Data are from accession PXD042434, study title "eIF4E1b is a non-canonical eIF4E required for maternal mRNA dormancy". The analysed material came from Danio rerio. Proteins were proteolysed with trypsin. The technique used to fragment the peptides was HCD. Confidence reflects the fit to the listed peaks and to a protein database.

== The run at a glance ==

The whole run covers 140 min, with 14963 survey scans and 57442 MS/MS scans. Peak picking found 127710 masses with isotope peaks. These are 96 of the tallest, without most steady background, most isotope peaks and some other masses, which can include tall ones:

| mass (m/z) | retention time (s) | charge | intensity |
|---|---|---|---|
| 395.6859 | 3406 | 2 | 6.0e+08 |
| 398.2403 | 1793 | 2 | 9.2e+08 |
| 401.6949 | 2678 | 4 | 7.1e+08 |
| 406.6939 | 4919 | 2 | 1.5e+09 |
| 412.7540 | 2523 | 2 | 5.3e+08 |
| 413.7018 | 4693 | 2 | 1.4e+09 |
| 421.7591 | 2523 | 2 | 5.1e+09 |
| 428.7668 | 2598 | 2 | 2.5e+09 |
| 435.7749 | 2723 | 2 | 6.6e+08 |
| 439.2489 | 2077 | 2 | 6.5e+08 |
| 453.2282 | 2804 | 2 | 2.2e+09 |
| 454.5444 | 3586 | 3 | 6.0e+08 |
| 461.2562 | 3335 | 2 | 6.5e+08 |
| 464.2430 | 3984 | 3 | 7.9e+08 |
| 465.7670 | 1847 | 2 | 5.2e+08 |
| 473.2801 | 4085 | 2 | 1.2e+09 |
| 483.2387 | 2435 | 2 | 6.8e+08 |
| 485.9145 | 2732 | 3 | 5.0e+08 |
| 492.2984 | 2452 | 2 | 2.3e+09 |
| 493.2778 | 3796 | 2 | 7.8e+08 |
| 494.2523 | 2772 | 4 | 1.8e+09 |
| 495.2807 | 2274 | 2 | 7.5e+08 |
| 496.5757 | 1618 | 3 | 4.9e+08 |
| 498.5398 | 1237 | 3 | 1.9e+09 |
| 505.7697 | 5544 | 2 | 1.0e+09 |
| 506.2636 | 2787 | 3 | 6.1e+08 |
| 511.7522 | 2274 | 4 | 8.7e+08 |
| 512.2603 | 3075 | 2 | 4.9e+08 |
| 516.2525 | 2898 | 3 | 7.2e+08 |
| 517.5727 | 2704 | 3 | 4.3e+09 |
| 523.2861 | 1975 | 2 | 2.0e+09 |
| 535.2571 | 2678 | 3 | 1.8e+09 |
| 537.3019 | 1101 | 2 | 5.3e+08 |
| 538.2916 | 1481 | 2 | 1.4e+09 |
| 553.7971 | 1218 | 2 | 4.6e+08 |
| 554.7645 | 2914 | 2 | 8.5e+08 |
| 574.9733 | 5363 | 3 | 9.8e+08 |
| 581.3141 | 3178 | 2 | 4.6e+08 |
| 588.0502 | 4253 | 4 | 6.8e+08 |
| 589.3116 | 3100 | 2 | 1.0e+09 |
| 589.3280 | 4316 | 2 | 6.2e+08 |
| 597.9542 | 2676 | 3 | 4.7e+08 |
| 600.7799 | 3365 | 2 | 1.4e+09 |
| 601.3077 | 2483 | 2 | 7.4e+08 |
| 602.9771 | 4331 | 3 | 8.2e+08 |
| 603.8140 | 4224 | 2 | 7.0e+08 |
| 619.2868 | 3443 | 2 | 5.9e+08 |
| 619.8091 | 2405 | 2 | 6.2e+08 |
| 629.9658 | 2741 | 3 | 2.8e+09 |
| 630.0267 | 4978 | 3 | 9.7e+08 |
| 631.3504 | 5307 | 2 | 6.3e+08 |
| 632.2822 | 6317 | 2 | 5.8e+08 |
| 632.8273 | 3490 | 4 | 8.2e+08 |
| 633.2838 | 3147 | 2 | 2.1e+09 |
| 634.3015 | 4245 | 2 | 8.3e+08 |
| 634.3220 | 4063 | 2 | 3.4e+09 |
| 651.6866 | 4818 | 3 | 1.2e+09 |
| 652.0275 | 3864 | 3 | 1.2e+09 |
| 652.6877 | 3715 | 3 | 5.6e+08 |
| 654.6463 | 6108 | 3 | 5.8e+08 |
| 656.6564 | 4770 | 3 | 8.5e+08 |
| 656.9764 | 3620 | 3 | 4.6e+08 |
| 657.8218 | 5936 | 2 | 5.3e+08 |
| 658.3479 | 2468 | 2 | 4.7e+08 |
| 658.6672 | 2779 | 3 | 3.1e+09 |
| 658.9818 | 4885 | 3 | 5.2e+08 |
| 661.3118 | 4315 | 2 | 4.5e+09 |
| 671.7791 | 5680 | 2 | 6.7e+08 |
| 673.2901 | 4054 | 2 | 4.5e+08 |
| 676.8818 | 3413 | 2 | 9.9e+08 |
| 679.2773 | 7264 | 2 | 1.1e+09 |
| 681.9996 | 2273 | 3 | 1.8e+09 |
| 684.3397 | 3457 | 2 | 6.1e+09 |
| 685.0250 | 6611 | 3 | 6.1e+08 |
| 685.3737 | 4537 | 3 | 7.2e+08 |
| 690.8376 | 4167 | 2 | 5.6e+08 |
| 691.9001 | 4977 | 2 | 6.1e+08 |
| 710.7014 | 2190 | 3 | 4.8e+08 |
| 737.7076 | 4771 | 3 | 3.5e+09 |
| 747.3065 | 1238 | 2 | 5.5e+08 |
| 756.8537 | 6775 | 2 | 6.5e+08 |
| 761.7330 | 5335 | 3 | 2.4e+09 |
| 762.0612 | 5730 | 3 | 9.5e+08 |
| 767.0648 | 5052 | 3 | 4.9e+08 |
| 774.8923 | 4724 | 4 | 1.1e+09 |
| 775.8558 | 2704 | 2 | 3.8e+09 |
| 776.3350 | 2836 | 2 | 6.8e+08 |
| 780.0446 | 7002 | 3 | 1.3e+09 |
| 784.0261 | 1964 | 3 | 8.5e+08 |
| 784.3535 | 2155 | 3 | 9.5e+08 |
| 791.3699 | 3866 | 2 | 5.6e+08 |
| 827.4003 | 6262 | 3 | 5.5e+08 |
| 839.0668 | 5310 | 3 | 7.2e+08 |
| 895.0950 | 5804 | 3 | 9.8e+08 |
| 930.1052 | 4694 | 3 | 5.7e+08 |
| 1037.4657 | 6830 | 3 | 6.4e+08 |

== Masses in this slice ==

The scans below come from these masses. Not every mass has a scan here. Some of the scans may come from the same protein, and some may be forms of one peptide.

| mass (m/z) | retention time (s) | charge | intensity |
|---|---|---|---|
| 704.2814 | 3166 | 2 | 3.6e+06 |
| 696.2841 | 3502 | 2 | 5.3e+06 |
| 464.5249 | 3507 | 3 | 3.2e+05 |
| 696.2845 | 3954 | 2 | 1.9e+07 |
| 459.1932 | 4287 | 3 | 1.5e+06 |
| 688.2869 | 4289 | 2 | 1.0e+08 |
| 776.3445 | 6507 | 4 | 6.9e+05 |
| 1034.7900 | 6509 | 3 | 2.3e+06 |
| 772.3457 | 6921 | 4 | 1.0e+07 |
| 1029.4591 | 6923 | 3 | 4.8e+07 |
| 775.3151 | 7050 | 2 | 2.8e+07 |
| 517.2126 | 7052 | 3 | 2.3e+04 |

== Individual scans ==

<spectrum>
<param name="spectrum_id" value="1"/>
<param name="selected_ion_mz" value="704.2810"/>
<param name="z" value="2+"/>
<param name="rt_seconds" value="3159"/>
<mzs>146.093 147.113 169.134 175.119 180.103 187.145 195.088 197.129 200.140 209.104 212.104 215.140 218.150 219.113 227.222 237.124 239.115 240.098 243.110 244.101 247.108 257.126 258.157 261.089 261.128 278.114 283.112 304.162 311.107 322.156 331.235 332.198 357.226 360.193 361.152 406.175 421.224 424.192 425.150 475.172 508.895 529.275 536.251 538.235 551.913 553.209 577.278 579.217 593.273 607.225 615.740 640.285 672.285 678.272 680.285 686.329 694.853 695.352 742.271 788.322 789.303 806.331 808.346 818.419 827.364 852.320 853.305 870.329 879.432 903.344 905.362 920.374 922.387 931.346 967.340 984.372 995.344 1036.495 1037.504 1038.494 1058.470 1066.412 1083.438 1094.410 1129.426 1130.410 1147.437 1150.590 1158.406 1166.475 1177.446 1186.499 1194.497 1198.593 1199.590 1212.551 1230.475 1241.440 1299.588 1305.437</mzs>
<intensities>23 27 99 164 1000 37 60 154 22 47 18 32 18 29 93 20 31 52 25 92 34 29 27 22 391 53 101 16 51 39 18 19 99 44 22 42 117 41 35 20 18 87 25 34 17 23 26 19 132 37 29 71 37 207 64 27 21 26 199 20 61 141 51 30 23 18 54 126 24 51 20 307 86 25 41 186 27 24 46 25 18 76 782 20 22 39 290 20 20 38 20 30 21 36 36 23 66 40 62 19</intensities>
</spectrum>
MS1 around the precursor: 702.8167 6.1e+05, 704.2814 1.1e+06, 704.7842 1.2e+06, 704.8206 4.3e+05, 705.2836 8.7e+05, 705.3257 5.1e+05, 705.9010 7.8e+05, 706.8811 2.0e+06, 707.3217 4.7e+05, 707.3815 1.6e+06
Potential peptides:
  IM[+15.9949]YNQC[+45.9877]GDVM[+15.9949]R - 90%
Annotation: 1083.438 y(9)-CH4SO; 261.128 b(2); 920.374 y(8)-CH4SO; 1147.437 y(9); 678.272 y(6)-CH4SO; 742.271 y(6); 984.372 y(8); 175.119 y(1); 197.129 b(2)-CH4SO; 806.331 y(7)-CH4SO; 593.273 y(5); 870.329 y(7); 421.224 y(3); 357.226 y(3)-CH4SO; 529.275 y(5)-CH4SO; 1230.475 y(10)-CH4SO; 853.305 y(7)-NH3; 360.193 b(3)-CH4SO; 406.175 internal YNQ; 424.192 b(3); 967.340 y(8)-NH3; 322.156 y(2); 1130.410 y(9)-NH3; 672.285 precursor-CH4SO++; 425.150 internal M[+15.9949]YN; 538.235 b(4); 258.157 y(2)-CH4SO; 536.251 y(4); 553.209 internal M[+15.9949]YNQ; 1129.426 y(9)-H2O; 852.320 y(7)-H2O

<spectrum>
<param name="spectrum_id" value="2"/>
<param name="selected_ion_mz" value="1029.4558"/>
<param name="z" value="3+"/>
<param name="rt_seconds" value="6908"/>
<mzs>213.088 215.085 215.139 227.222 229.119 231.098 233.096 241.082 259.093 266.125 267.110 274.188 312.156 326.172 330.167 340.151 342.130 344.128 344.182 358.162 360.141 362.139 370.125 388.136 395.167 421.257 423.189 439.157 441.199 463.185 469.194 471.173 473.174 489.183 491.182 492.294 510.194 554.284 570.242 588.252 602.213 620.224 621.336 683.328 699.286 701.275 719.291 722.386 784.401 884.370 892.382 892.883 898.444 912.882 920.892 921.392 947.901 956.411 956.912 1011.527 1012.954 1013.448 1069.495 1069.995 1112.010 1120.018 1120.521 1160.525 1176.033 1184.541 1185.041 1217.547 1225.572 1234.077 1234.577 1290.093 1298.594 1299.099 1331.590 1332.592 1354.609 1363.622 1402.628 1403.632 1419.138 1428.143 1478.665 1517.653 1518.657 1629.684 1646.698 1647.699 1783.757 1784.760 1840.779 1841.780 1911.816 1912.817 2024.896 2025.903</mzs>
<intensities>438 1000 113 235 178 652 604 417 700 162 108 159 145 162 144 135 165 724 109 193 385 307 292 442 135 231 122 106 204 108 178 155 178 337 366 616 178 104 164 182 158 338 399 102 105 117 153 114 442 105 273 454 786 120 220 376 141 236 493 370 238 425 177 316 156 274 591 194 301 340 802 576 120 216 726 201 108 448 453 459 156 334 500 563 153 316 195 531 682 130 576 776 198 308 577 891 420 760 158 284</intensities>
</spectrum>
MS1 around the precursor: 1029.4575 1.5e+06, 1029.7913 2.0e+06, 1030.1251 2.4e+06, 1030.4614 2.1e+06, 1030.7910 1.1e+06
Potential peptides:
  MTEEEVETLLAGHEDANGC[+45.9877]INYEAFVR - 90%
Annotation: 215.085 b(2)-H2O; 1841.780 y(16) isotope; 1185.041 y(21)++ isotope; 898.444 y(7); 1647.699 y(14) isotope; 1912.817 y(17) isotope; 344.128 b(3)-H2O; 259.093 internal EE; 1518.657 y(13) isotope; 231.098 internal TE; 492.294 y(4); 233.096 b(2); 1120.521 y(20)++ isotope; 1840.779 y(16); 1217.547 y(10); 1646.698 y(14); 1403.632 y(12) isotope; 1517.653 y(13); 1402.628 y(12); 956.912 y(17)++ isotope; 1332.592 y(11) isotope; 892.883 y(15)++ isotope; 1331.590 y(11); 784.401 y(6); 388.136 internal EEE; 213.088 internal TE-H2O; 1013.448 y(18)++ isotope; 1911.816 y(17); 241.082 internal EE-H2O; 621.336 y(5); 360.141 internal TEE; 921.392 y(16)++ isotope; 1011.527 y(8); 491.182 b(4); 1184.541 y(21)++; 620.224 b(5); 489.183 internal TEEE; 1069.995 y(19)++ isotope; 1784.760 y(15) isotope; 362.139 b(3); 1176.033 y(21)-NH3++; 370.125 internal EEE-H2O; 2025.903 y(18) isotope; 1120.018 y(20)++; 892.382 y(15)++; 1012.954 y(18)++; 956.411 y(17)++; 421.257 y(3); 920.892 y(16)++; 1234.077 y(22)++; 1290.093 y(23)-NH3++; 1783.757 y(15); 1160.525 y(9); 358.162 internal EEV; 229.119 internal EV; 473.174 b(4)-H2O; 1069.495 y(19)++; 342.130 internal TEE-H2O; 326.172 internal ETL-H2O; 266.125 internal AGH; 274.188 y(2); 602.213 b(5)-H2O; 2024.896 y(18); 1354.609 y(24)-NH3++; 1419.138 y(25)-NH3++; 719.291 b(6); 312.156 internal VET-H2O; 330.167 internal VET; 947.901 y(17)-NH3++; 395.167 internal AGHE; 340.151 internal EEV-H2O; 1629.684 y(14)-NH3; 1225.572 y(22)-NH3++; 215.139 internal TL; 344.182 internal ETL; 267.110 internal HE; 463.185 a(4); 1298.594 y(23)++; 439.157 internal GHED

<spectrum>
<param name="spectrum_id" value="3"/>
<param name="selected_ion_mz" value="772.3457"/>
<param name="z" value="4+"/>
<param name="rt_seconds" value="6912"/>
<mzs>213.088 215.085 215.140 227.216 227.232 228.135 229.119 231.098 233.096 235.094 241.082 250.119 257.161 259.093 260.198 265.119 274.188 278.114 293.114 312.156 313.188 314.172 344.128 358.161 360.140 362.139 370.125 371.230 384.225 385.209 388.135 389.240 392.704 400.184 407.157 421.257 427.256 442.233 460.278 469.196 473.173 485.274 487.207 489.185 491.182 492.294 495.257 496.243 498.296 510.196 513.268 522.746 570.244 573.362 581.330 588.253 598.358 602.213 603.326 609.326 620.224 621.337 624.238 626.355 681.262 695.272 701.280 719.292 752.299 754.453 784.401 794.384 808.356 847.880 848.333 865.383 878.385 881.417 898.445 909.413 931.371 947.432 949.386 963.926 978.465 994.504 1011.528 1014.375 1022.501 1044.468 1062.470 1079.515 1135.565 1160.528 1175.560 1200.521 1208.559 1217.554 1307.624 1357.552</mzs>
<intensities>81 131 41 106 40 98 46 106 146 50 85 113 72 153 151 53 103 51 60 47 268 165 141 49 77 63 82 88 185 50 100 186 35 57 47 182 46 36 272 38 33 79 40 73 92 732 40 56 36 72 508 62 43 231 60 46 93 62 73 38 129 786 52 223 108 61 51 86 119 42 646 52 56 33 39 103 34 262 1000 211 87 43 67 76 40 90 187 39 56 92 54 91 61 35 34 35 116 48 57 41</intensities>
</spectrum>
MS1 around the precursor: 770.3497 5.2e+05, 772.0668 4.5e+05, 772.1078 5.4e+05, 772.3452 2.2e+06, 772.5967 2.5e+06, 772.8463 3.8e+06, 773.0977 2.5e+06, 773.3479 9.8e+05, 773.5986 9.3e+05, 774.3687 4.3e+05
Same neutral mass as scan 2, in a different charge state and at about the same time. Shared peaks include that scan's y(3), y(4), y(5), y(6), y(7), y(8), y(9) and y(10).
Potential peptides:
  MTEEEVETLLAGHEDANGC[+45.9877]INYEAFVR - 90%
Annotation: 898.445 y(7); 621.337 y(5); 492.294 y(4); 784.401 y(6); 881.417 y(7)-NH3; 1011.528 y(8); 421.257 y(3); 259.093 internal EE; 233.096 b(2); 344.128 b(3)-H2O; 215.085 b(2)-H2O; 620.224 b(5); 250.119 internal NY-CO; 231.098 internal TE; 274.188 y(2); 388.135 internal EEE; 228.135 internal IN; 491.182 b(4); 994.504 y(8)-NH3; 931.371 b(8)-H2O; 719.292 b(6); 241.082 internal EE-H2O; 370.125 internal EEE-H2O; 213.088 internal TE-H2O; 360.140 internal TEE; 963.926 b(18)++; 603.326 y(5)-H2O; 489.185 internal TEEE; 257.161 y(2)-NH3; 949.386 b(8); 362.139 b(3); 602.213 b(5)-H2O; 293.114 internal YE; 1062.470 b(9); 265.119 internal YE-CO; 278.114 internal NY; 701.280 b(6)-H2O; 358.161 internal EEV; 1217.554 y(10); 407.157 internal NYE; 229.119 internal EV; 215.140 internal TL; 487.207 internal EEEV; 848.333 b(7); 392.704 y(6)++; 1200.521 y(10)-NH3; 1160.528 y(9); 878.385 b(16)++; 1175.560 b(10); 473.173 b(4)-H2O

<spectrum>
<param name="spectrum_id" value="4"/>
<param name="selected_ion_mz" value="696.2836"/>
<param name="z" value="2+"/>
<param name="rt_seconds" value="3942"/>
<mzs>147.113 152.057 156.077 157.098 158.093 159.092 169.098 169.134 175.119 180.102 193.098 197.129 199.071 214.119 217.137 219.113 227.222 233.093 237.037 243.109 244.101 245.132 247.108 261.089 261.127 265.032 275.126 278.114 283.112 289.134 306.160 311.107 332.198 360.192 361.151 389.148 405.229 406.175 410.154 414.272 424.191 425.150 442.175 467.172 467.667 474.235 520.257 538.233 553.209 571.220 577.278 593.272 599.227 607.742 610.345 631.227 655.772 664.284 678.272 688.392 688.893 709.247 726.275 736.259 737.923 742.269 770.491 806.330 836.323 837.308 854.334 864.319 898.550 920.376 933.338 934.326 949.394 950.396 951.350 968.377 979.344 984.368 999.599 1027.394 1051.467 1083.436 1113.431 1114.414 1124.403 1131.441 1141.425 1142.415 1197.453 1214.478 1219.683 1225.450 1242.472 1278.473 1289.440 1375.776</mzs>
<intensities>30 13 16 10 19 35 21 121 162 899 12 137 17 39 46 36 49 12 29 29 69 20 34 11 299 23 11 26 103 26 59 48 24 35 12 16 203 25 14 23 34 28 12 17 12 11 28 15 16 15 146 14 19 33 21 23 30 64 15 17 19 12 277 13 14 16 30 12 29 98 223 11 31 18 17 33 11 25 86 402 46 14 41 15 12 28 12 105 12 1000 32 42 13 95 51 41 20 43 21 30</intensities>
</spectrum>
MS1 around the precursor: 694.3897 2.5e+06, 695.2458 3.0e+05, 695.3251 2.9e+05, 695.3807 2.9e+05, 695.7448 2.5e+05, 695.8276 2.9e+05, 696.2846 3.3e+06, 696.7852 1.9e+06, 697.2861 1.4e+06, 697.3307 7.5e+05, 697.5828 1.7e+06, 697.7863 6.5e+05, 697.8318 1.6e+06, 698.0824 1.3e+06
Against scan 1, the neutral mass is about 15.99 Da lighter. The peaks in common include that scan's b(2), b(3), b(4) and y(1). Shifted by that mass: scan 1's y(2) to 306.160, y(3) to 405.229, y(4) to 520.257, y(5) to 577.278, y(6) to 726.275.
Potential peptides:
  IM[+15.9949]YNQC[+45.9877]GDVMR - 90%
Annotation: 1131.441 y(9); 968.377 y(8); 261.127 b(2); 726.275 y(6); 854.334 y(7); 405.229 y(3); 175.119 y(1); 577.278 y(5); 197.129 b(2)-CH4SO; 1114.414 y(9)-NH3; 283.112 internal M[+15.9949]Y-CO; 837.308 y(7)-NH3; 1214.478 y(10)-CH4SO; 951.350 y(8)-NH3; 664.284 precursor-CH4SO++; 306.160 y(2); 311.107 internal M[+15.9949]Y; 1278.473 y(10); 360.192 b(3)-CH4SO; 424.191 b(3); 836.323 y(7)-H2O; 243.109 internal NQ; 520.257 y(4); 425.150 internal M[+15.9949]YN; 278.114 internal YN; 289.134 y(2)-NH3; 406.175 internal YNQ; 631.227 y(10)-NH3++; 158.093 y(1)-NH3; 553.209 internal M[+15.9949]YNQ; 538.233 b(4); 709.247 y(6)-NH3; 1113.431 y(9)-H2O; 474.235 b(4)-CH4SO

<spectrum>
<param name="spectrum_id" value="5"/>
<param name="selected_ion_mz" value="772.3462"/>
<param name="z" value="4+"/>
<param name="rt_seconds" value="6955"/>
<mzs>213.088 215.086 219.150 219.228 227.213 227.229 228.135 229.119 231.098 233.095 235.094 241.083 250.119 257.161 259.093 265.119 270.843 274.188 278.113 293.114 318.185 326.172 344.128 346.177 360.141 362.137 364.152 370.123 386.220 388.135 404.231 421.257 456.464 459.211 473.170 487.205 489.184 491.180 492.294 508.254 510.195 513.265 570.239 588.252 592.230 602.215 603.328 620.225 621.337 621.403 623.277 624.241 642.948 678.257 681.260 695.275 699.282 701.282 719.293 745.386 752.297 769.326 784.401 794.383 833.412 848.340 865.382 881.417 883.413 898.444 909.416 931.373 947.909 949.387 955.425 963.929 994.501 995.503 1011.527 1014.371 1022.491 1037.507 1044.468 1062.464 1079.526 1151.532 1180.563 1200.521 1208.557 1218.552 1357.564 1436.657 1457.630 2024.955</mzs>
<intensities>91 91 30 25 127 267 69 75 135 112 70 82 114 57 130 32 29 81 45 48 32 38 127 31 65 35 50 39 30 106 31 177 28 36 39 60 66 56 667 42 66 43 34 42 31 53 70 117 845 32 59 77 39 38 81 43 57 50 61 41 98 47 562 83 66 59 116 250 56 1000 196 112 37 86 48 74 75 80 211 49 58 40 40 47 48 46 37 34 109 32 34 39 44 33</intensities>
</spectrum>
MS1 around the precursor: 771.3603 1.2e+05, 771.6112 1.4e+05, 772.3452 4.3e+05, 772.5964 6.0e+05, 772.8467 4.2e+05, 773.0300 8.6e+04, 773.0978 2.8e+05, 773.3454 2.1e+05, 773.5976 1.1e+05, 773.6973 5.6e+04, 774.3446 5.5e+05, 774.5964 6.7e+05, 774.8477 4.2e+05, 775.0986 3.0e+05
The same precursor as scan 3. Shared peaks include that scan's b(18)++, y(2), y(3), y(4), y(5), y(6), y(7) and y(8).
Potential peptides:
  MTEEEVETLLAGHEDANGC[+45.9877]INYEAFVR - 90%
Annotation: 898.444 y(7); 621.337 y(5); 492.294 y(4); 784.401 y(6); 881.417 y(7)-NH3; 1011.527 y(8); 421.257 y(3); 231.098 internal TE; 259.093 internal EE; 344.128 b(3)-H2O; 620.225 b(5); 250.119 internal NY-CO; 931.373 b(8)-H2O; 233.095 b(2); 388.135 internal EEE; 215.086 b(2)-H2O; 213.088 internal TE-H2O; 949.387 b(8); 241.083 internal EE-H2O; 274.188 y(2); 995.503 y(8)-NH3 isotope; 994.501 y(8)-NH3; 229.119 internal EV; 963.929 b(18)++; 603.328 y(5)-H2O; 228.135 internal IN; 489.184 internal TEEE; 360.141 internal TEE; 719.293 b(6); 487.205 internal EEEV; 848.340 b(7); 257.161 y(2)-NH3; 491.180 b(4); 602.215 b(5)-H2O; 364.152 internal YEA; 701.282 b(6)-H2O; 293.114 internal YE; 1062.464 b(9); 278.113 internal NY; 370.123 internal EEE-H2O; 473.170 b(4)-H2O; 459.211 internal EVET; 362.137 b(3); 1200.521 y(10)-NH3; 265.119 internal YE-CO; 404.231 y(3)-NH3; 592.230 a(5)

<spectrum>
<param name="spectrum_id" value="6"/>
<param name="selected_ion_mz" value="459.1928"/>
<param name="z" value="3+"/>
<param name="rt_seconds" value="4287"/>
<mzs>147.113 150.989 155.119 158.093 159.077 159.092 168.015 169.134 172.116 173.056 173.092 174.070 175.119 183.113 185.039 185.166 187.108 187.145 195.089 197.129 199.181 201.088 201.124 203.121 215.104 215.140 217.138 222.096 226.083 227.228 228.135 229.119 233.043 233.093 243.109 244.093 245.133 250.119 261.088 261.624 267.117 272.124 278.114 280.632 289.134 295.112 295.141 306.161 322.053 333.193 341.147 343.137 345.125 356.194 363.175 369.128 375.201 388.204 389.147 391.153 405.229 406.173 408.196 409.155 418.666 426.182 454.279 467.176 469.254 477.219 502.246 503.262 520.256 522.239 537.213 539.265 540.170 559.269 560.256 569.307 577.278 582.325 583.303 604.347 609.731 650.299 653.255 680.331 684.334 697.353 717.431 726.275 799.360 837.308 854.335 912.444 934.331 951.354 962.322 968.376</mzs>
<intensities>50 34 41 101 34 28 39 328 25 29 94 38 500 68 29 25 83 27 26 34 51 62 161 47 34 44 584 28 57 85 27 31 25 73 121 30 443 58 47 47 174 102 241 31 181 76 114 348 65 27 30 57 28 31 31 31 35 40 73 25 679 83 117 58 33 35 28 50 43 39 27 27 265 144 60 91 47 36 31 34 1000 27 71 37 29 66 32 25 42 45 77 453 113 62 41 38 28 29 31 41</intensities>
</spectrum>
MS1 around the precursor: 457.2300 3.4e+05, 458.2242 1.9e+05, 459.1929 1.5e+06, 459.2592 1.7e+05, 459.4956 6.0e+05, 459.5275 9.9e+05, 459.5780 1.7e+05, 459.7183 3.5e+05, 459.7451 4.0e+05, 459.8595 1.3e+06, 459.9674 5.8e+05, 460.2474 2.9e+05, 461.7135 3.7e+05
Compared with scan 4, this peptide measures about 16.00 Da lighter. Recurring here: that scan's y(1), y(2), y(3), y(4), y(5), y(6), y(7) and y(8). Moved by the same mass: scan 4's b(2) to 245.133, b(3) to 408.196, b(4) to 522.239.
Potential peptides:
  IMYNQC[+45.9877]GDVMR - 90%
Annotation: 577.278 y(5); 405.229 y(3); 217.138 a(2); 175.119 y(1); 726.275 y(6); 245.133 b(2); 306.161 y(2); 520.256 y(4); 278.114 internal YN; 289.134 y(2)-NH3; 267.117 internal MY-CO; 522.239 b(4); 243.109 internal NQ; 408.196 b(3); 272.124 internal GDV; 158.093 y(1)-NH3; 406.173 internal YNQ; 187.108 internal DV-CO; 295.112 internal MY; 650.299 b(5); 322.053 internal C[+45.9877]GD; 837.308 y(7)-NH3; 537.213 internal MYNQ; 250.119 internal YN-CO; 409.155 internal MYN; 203.121 y(3)++; 968.376 y(8); 854.335 y(7); 388.204 y(3)-NH3; 559.269 y(5)-H2O; 215.104 internal DV; 418.666 y(7)-H2O++; 560.256 y(5)-NH3; 280.632 y(5)-NH3++; 173.056 internal GD; 951.354 y(8)-NH3; 502.246 y(4)-H2O

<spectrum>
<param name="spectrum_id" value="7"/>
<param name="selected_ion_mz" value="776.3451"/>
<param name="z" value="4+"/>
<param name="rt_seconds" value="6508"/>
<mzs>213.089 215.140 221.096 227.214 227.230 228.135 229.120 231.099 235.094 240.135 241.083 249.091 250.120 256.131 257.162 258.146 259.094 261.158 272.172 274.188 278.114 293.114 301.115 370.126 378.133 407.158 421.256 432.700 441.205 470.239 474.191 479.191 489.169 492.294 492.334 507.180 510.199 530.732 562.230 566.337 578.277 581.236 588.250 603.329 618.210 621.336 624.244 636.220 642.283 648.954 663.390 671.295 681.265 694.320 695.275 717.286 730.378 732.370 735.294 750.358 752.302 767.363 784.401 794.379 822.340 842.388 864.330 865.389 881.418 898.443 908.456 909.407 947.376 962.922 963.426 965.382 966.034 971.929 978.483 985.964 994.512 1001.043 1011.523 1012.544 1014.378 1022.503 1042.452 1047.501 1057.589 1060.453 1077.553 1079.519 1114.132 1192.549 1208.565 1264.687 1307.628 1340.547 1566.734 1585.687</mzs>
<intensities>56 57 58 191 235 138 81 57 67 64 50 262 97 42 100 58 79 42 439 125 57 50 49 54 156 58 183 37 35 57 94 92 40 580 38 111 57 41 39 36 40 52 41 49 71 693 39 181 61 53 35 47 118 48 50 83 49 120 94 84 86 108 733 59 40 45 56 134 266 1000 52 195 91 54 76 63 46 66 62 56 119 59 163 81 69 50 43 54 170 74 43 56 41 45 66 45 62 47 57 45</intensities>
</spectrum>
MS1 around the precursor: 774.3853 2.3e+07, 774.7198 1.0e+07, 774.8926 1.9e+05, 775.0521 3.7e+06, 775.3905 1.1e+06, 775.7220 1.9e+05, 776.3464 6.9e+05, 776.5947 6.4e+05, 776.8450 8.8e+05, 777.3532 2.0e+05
Against scan 5, this peptide measures about 16.00 Da heavier. Shared peaks include scan 5's y(2), y(3), y(4), y(5), y(6), y(7) and y(8). Shifted by that mass: that scan's b(2) to 249.091, b(3) to 378.133, b(4) to 507.180, b(5) to 636.220, b(6) to 735.294.
Potential peptides:
  M[+15.9949]TEEEVETLLAGHEDANGC[+45.9877]INYEAFVR - 90%
Annotation: 898.443 y(7); 784.401 y(6); 621.336 y(5); 492.294 y(4); 881.418 y(7)-NH3; 249.091 b(2); 421.256 y(3); 636.220 b(5); 1011.523 y(8); 378.133 b(3); 228.135 internal IN; 274.188 y(2); 994.512 y(8)-NH3; 507.180 b(4); 257.162 y(2)-NH3; 250.120 internal NY-CO; 735.294 b(6); 947.376 b(8)-H2O; 717.286 b(6)-H2O; 229.120 internal EV; 259.094 internal EE; 963.426 b(18)-H2O++ isotope; 1060.453 b(9)-H2O; 618.210 b(5)-H2O; 971.929 b(18)++; 965.382 b(8); 221.096 a(2); 407.158 internal NYE; 215.140 internal TL; 278.114 internal NY; 231.099 internal TE; 213.089 internal TE-H2O; 864.330 b(7); 962.922 b(18)-H2O++; 241.083 internal EE-H2O; 293.114 internal YE; 301.115 internal DAN; 603.329 y(5)-H2O; 489.169 b(4)-H2O

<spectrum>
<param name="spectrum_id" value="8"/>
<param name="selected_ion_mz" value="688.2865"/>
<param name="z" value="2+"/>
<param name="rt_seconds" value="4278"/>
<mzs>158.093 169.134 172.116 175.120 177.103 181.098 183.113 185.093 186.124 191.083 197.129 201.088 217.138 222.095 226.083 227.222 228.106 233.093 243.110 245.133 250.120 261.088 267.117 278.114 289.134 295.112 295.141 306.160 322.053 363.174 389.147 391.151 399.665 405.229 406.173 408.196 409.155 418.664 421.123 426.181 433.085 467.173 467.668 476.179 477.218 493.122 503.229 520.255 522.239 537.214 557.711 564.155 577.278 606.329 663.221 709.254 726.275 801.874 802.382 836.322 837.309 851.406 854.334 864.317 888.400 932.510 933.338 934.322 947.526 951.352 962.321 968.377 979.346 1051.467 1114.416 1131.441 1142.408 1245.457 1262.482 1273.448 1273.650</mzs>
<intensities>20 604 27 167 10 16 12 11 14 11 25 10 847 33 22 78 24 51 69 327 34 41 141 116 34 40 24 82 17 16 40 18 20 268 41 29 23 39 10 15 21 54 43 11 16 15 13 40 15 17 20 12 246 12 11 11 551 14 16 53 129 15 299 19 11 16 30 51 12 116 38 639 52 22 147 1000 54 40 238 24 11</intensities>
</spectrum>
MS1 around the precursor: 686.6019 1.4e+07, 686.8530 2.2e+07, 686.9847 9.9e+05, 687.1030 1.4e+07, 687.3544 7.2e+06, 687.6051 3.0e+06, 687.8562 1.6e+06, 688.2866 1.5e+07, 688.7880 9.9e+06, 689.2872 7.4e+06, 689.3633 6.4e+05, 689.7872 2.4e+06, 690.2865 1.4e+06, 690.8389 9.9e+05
The same neutral mass as scan 6, at another charge and at about the same time. Recurring here: scan 6's y(1), y(2), y(3), y(4), y(5), y(6), y(7) and y(8).
Potential peptides:
  IMYNQC[+45.9877]GDVMR - 90%
Annotation: 1131.441 y(9); 217.138 a(2); 968.377 y(8); 726.275 y(6); 245.133 b(2); 854.334 y(7); 405.229 y(3); 577.278 y(5); 1262.482 y(10); 175.120 y(1); 1114.416 y(9)-NH3; 267.117 internal MY-CO; 837.309 y(7)-NH3; 278.114 internal YN; 951.352 y(8)-NH3; 306.160 y(2); 243.110 internal NQ; 836.322 y(7)-H2O; 406.173 internal YNQ; 295.112 internal MY; 1245.457 y(10)-NH3; 520.255 y(4); 418.664 y(7)-H2O++; 250.120 internal YN-CO; 289.134 y(2)-NH3; 408.196 b(3); 409.155 internal MYN; 557.711 y(9)-NH3++; 158.093 y(1)-NH3; 537.214 internal MYNQ; 322.053 internal C[+45.9877]GD; 522.239 b(4); 503.229 y(4)-NH3; 709.254 y(6)-NH3; 476.179 y(8)-NH3++; 421.123 internal C[+45.9877]GDV

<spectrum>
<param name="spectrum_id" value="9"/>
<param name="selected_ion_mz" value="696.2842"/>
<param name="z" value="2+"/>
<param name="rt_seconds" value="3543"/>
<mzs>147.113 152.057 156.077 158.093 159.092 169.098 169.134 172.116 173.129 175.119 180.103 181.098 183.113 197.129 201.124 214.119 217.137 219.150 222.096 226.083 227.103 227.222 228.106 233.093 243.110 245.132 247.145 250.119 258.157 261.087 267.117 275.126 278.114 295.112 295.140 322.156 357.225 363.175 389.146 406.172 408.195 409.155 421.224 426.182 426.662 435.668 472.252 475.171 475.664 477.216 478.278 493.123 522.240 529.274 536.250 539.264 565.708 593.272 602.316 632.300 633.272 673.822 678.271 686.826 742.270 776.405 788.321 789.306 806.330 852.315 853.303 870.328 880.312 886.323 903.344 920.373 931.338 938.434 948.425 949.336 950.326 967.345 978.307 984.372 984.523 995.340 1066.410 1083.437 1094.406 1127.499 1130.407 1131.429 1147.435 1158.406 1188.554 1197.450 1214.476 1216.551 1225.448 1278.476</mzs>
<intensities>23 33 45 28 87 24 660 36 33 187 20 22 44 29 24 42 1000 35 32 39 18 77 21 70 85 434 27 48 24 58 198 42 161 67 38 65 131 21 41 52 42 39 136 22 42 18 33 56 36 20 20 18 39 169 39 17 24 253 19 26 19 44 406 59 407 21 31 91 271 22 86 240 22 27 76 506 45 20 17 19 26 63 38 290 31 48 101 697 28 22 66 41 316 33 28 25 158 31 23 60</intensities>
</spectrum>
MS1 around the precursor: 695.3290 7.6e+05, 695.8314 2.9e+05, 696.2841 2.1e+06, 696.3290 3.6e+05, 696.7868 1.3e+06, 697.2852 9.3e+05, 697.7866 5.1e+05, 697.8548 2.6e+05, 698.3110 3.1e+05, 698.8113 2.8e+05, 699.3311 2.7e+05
Relative to scan 1, the neutral mass is about 15.99 Da lighter. The peaks in common include that scan's y(2), y(3), y(4), y(5), y(6), y(7), y(8) and y(9). Moved by the same mass: that scan's b(2) to 245.132, b(3) to 408.195, b(4) to 522.240.
Potential peptides:
  IMYNQC[+45.9877]GDVM[+15.9949]R - 90%
Annotation: 217.137 a(2); 1083.437 y(9)-CH4SO; 920.373 y(8)-CH4SO; 245.132 b(2); 742.270 y(6); 678.271 y(6)-CH4SO; 1147.435 y(9); 984.372 y(8); 806.330 y(7)-CH4SO; 593.272 y(5); 870.328 y(7); 175.119 y(1); 529.274 y(5)-CH4SO; 1214.476 y(10)-CH4SO; 421.224 y(3); 357.225 y(3)-CH4SO; 853.303 y(7)-NH3; 1130.407 y(9)-NH3; 322.156 y(2); 967.345 y(8)-NH3; 1278.476 y(10); 406.172 internal YNQ; 426.662 y(7)-H2O++; 408.195 b(3); 409.155 internal MYN; 536.250 y(4); 522.240 b(4); 472.252 y(4)-CH4SO; 158.093 y(1)-NH3; 258.157 y(2)-CH4SO; 565.708 y(9)-NH3++; 852.315 y(7)-H2O; 633.272 b(5)-NH3; 435.668 y(7)++

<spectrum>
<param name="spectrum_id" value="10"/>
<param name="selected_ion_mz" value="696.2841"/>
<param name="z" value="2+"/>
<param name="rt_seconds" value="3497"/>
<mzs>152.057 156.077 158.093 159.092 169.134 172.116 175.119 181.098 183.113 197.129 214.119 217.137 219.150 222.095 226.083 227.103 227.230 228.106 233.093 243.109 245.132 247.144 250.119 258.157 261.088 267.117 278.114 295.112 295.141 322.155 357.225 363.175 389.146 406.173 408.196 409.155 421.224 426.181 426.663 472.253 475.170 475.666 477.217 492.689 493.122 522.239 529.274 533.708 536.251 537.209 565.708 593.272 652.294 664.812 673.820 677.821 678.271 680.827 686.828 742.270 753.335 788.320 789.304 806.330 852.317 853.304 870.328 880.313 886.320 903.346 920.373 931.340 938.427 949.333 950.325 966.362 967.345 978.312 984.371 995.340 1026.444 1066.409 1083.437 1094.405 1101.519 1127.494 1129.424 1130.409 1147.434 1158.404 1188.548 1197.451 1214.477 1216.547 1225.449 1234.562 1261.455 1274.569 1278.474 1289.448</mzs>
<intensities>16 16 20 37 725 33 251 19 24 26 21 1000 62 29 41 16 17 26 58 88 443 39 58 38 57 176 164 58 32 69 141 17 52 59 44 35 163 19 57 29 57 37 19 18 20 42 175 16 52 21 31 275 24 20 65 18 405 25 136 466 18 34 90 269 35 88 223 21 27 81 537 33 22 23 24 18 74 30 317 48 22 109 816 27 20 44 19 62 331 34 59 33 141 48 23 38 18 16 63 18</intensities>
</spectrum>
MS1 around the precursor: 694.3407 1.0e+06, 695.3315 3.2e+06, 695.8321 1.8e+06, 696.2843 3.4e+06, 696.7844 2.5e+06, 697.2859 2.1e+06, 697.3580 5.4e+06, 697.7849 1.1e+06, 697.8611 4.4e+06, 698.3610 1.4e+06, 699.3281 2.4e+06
Same precursor as scan 9. The peaks in common include scan 9's y(3), y(4), y(5), y(6), y(7), y(8), y(9) and y(10).
Potential peptides:
  IMYNQC[+45.9877]GDVM[+15.9949]R - 90%
Annotation: 217.137 a(2); 1083.437 y(9)-CH4SO; 920.373 y(8)-CH4SO; 742.270 y(6); 245.132 b(2); 678.271 y(6)-CH4SO; 1147.434 y(9); 984.371 y(8); 593.272 y(5); 806.330 y(7)-CH4SO; 175.119 y(1); 870.328 y(7); 267.117 internal MY-CO; 529.274 y(5)-CH4SO; 278.114 internal YN; 421.224 y(3); 1214.477 y(10)-CH4SO; 357.225 y(3)-CH4SO; 243.109 internal NQ; 853.304 y(7)-NH3; 967.345 y(8)-NH3; 322.155 y(2); 1278.474 y(10); 1130.409 y(9)-NH3; 406.173 internal YNQ; 250.119 internal YN-CO; 295.112 internal MY; 426.663 y(7)-H2O++; 536.251 y(4); 408.196 b(3); 522.239 b(4); 258.157 y(2)-CH4SO; 409.155 internal MYN; 852.317 y(7)-H2O; 565.708 y(9)-NH3++; 472.253 y(4)-CH4SO; 537.209 internal MYNQ; 158.093 y(1)-NH3; 1129.424 y(9)-H2O; 1261.455 y(10)-NH3; 966.362 y(8)-H2O; 492.689 y(8)++

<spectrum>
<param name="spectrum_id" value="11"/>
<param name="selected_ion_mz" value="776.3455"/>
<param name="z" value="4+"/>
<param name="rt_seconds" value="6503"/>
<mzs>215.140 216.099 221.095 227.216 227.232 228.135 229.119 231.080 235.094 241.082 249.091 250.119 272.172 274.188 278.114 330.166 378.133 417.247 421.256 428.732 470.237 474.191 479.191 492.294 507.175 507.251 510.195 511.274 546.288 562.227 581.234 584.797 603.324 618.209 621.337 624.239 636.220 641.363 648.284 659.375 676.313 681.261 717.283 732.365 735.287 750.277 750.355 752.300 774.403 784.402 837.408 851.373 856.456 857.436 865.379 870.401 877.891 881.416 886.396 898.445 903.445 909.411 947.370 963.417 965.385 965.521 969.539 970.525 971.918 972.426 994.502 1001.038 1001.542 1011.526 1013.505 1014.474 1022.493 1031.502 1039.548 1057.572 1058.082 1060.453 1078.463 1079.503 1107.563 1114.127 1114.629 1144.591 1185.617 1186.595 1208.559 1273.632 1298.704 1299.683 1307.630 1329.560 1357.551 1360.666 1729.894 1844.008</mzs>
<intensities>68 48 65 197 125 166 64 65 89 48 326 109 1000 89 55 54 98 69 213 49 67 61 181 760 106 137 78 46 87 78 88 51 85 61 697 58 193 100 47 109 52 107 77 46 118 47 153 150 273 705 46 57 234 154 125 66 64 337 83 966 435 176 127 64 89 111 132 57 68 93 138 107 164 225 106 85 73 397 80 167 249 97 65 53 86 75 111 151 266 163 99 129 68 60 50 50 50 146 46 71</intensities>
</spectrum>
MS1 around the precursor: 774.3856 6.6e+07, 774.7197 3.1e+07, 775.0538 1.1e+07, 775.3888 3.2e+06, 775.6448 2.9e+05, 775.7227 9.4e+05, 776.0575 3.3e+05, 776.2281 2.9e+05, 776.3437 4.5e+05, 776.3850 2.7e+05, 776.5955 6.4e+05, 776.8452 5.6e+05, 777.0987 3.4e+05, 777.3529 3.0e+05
Same precursor as scan 7 and at about the same time. The peaks in common include that scan's b(18)++, y(2), y(3), y(4), y(5), y(6), y(7) and y(8).
Potential peptides:
  M[+15.9949]TEEEVETLLAGHEDANGC[+45.9877]INYEAFVR - 90%
Annotation: 898.445 y(7); 492.294 y(4); 784.402 y(6); 621.337 y(5); 881.416 y(7)-NH3; 249.091 b(2); 1011.526 y(8); 421.256 y(3); 636.220 b(5); 994.502 y(8)-NH3; 947.370 b(8)-H2O; 735.287 b(6); 507.175 b(4); 378.133 b(3); 1060.453 b(9)-H2O; 972.426 b(18)++ isotope; 274.188 y(2); 965.385 b(8); 603.324 y(5)-H2O; 886.396 b(16)++; 717.283 b(6)-H2O; 971.918 b(18)++; 1078.463 b(9); 221.095 a(2); 231.080 b(2)-H2O; 963.417 b(18)-NH3++; 618.209 b(5)-H2O; 330.166 internal VET

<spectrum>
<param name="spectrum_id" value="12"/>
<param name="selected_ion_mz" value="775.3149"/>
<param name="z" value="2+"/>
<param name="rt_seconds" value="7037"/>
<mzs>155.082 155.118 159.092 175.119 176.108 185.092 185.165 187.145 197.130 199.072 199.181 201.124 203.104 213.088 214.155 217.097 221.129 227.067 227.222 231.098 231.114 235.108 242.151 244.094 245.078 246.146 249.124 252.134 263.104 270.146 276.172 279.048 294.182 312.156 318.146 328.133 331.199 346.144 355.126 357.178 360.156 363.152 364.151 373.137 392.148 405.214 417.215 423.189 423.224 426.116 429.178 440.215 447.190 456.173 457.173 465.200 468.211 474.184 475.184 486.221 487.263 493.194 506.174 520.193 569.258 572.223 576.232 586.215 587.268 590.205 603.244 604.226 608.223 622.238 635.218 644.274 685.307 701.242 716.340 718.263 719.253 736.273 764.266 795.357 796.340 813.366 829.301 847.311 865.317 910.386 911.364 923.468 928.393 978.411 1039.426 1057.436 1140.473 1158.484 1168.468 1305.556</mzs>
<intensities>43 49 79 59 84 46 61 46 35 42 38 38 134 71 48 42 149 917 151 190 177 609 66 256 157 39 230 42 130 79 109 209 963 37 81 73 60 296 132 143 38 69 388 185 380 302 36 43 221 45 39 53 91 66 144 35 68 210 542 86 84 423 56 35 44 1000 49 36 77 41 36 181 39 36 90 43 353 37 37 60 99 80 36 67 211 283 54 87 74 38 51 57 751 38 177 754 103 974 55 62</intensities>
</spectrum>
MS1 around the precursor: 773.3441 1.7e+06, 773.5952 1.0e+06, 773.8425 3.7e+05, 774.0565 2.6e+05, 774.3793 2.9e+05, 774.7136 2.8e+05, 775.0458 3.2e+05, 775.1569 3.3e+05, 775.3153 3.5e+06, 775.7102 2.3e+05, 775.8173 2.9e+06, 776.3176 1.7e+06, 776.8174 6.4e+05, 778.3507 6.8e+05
Potential peptides:
  [+42.0106]-SDFTEDQIC[+45.9877]EFK - 90%
Annotation: 572.223 y(4); 1158.484 y(9); 294.182 y(2); 227.067 b(2)-H2O; 1057.436 y(8); 928.393 y(7); 235.108 internal DF-CO; 475.184 b(4)-H2O; 493.194 b(4); 364.151 a(3); 392.148 b(3); 685.307 y(5); 405.214 y(3)-H2O; 813.366 y(6); 244.094 internal DQ; 249.124 internal FT; 423.224 y(3); 796.340 y(6)-NH3; 474.184 internal TEDQ; 279.048 internal C[+45.9877]E; 231.098 internal TE; 373.137 internal EDQ; 604.226 b(5)-H2O; 231.114 internal FT-H2O; 1039.426 y(8)-H2O; 245.078 b(2); 221.129 internal FT-CO; 357.178 internal DQI; 203.104 internal TE-CO; 355.126 internal EDQ-H2O; 263.104 internal DF; 276.172 y(2)-H2O; 1140.473 y(9)-H2O; 719.253 b(6)-H2O; 847.311 b(7)-H2O; 486.221 internal EDQI; 865.317 b(7); 213.088 internal TE-H2O; 795.357 y(6)-H2O; 242.151 internal QI; 1305.556 y(10); 506.174 internal DQIC[+45.9877]; 911.364 y(7)-NH3; 214.155 internal QI-CO; 426.116 internal C[+45.9877]EF; 644.274 y(10)-H2O++; 910.386 y(7)-H2O; 978.411 b(8); 622.238 b(5); 465.200 a(4); 520.193 internal QIC[+45.9877]E

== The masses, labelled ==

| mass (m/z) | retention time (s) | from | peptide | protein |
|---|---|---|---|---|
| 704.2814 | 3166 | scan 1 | IM[+15.9949]YNQC[+45.9877]GDVM[+15.9949]R | a variant or close relative of Uncharacterized protein isoform X4 (A0A8M6Z3P2) |
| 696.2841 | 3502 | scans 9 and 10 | IMYNQC[+45.9877]GDVM[+15.9949]R | a variant or close relative of Uncharacterized protein isoform X4 (A0A8M6Z3P2) |
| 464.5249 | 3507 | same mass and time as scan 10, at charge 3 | IMYNQC[+45.9877]GDVM[+15.9949]R | a variant or close relative of Uncharacterized protein isoform X4 (A0A8M6Z3P2) |
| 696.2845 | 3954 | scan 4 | IM[+15.9949]YNQC[+45.9877]GDVMR | a variant or close relative of Uncharacterized protein isoform X4 (A0A8M6Z3P2) |
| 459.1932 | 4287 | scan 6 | IMYNQC[+45.9877]GDVMR | a variant or close relative of Uncharacterized protein isoform X4 (A0A8M6Z3P2) |
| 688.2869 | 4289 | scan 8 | IMYNQC[+45.9877]GDVMR | a variant or close relative of Uncharacterized protein isoform X4 (A0A8M6Z3P2) |
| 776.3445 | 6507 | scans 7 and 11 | M[+15.9949]TEEEVETLLAGHEDANGC[+45.9877]INYEAFVR | a variant or close relative of Uncharacterized protein isoform X4 (A0A8M6Z3P2) |
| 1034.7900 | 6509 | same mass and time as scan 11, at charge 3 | M[+15.9949]TEEEVETLLAGHEDANGC[+45.9877]INYEAFVR | a variant or close relative of Uncharacterized protein isoform X4 (A0A8M6Z3P2) |
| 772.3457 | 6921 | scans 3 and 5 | MTEEEVETLLAGHEDANGC[+45.9877]INYEAFVR | a variant or close relative of Uncharacterized protein isoform X4 (A0A8M6Z3P2) |
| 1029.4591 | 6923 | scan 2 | MTEEEVETLLAGHEDANGC[+45.9877]INYEAFVR | a variant or close relative of Uncharacterized protein isoform X4 (A0A8M6Z3P2) |
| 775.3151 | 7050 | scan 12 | [+42.0106]-SDFTEDQIC[+45.9877]EFK | a variant or close relative of Uncharacterized protein isoform X4 (A0A8M6Z3P2) |
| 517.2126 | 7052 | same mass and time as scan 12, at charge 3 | [+42.0106]-SDFTEDQIC[+45.9877]EFK | a variant or close relative of Uncharacterized protein isoform X4 (A0A8M6Z3P2) |

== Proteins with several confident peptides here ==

- Scans 1, 2, 3, 4, 5, 6, 7, 8, 9, 10, 11 and 12: 3 peptides of Uncharacterized protein isoform X4 (hm:zehn1575, A0A8M6Z3P2) or of its close relatives.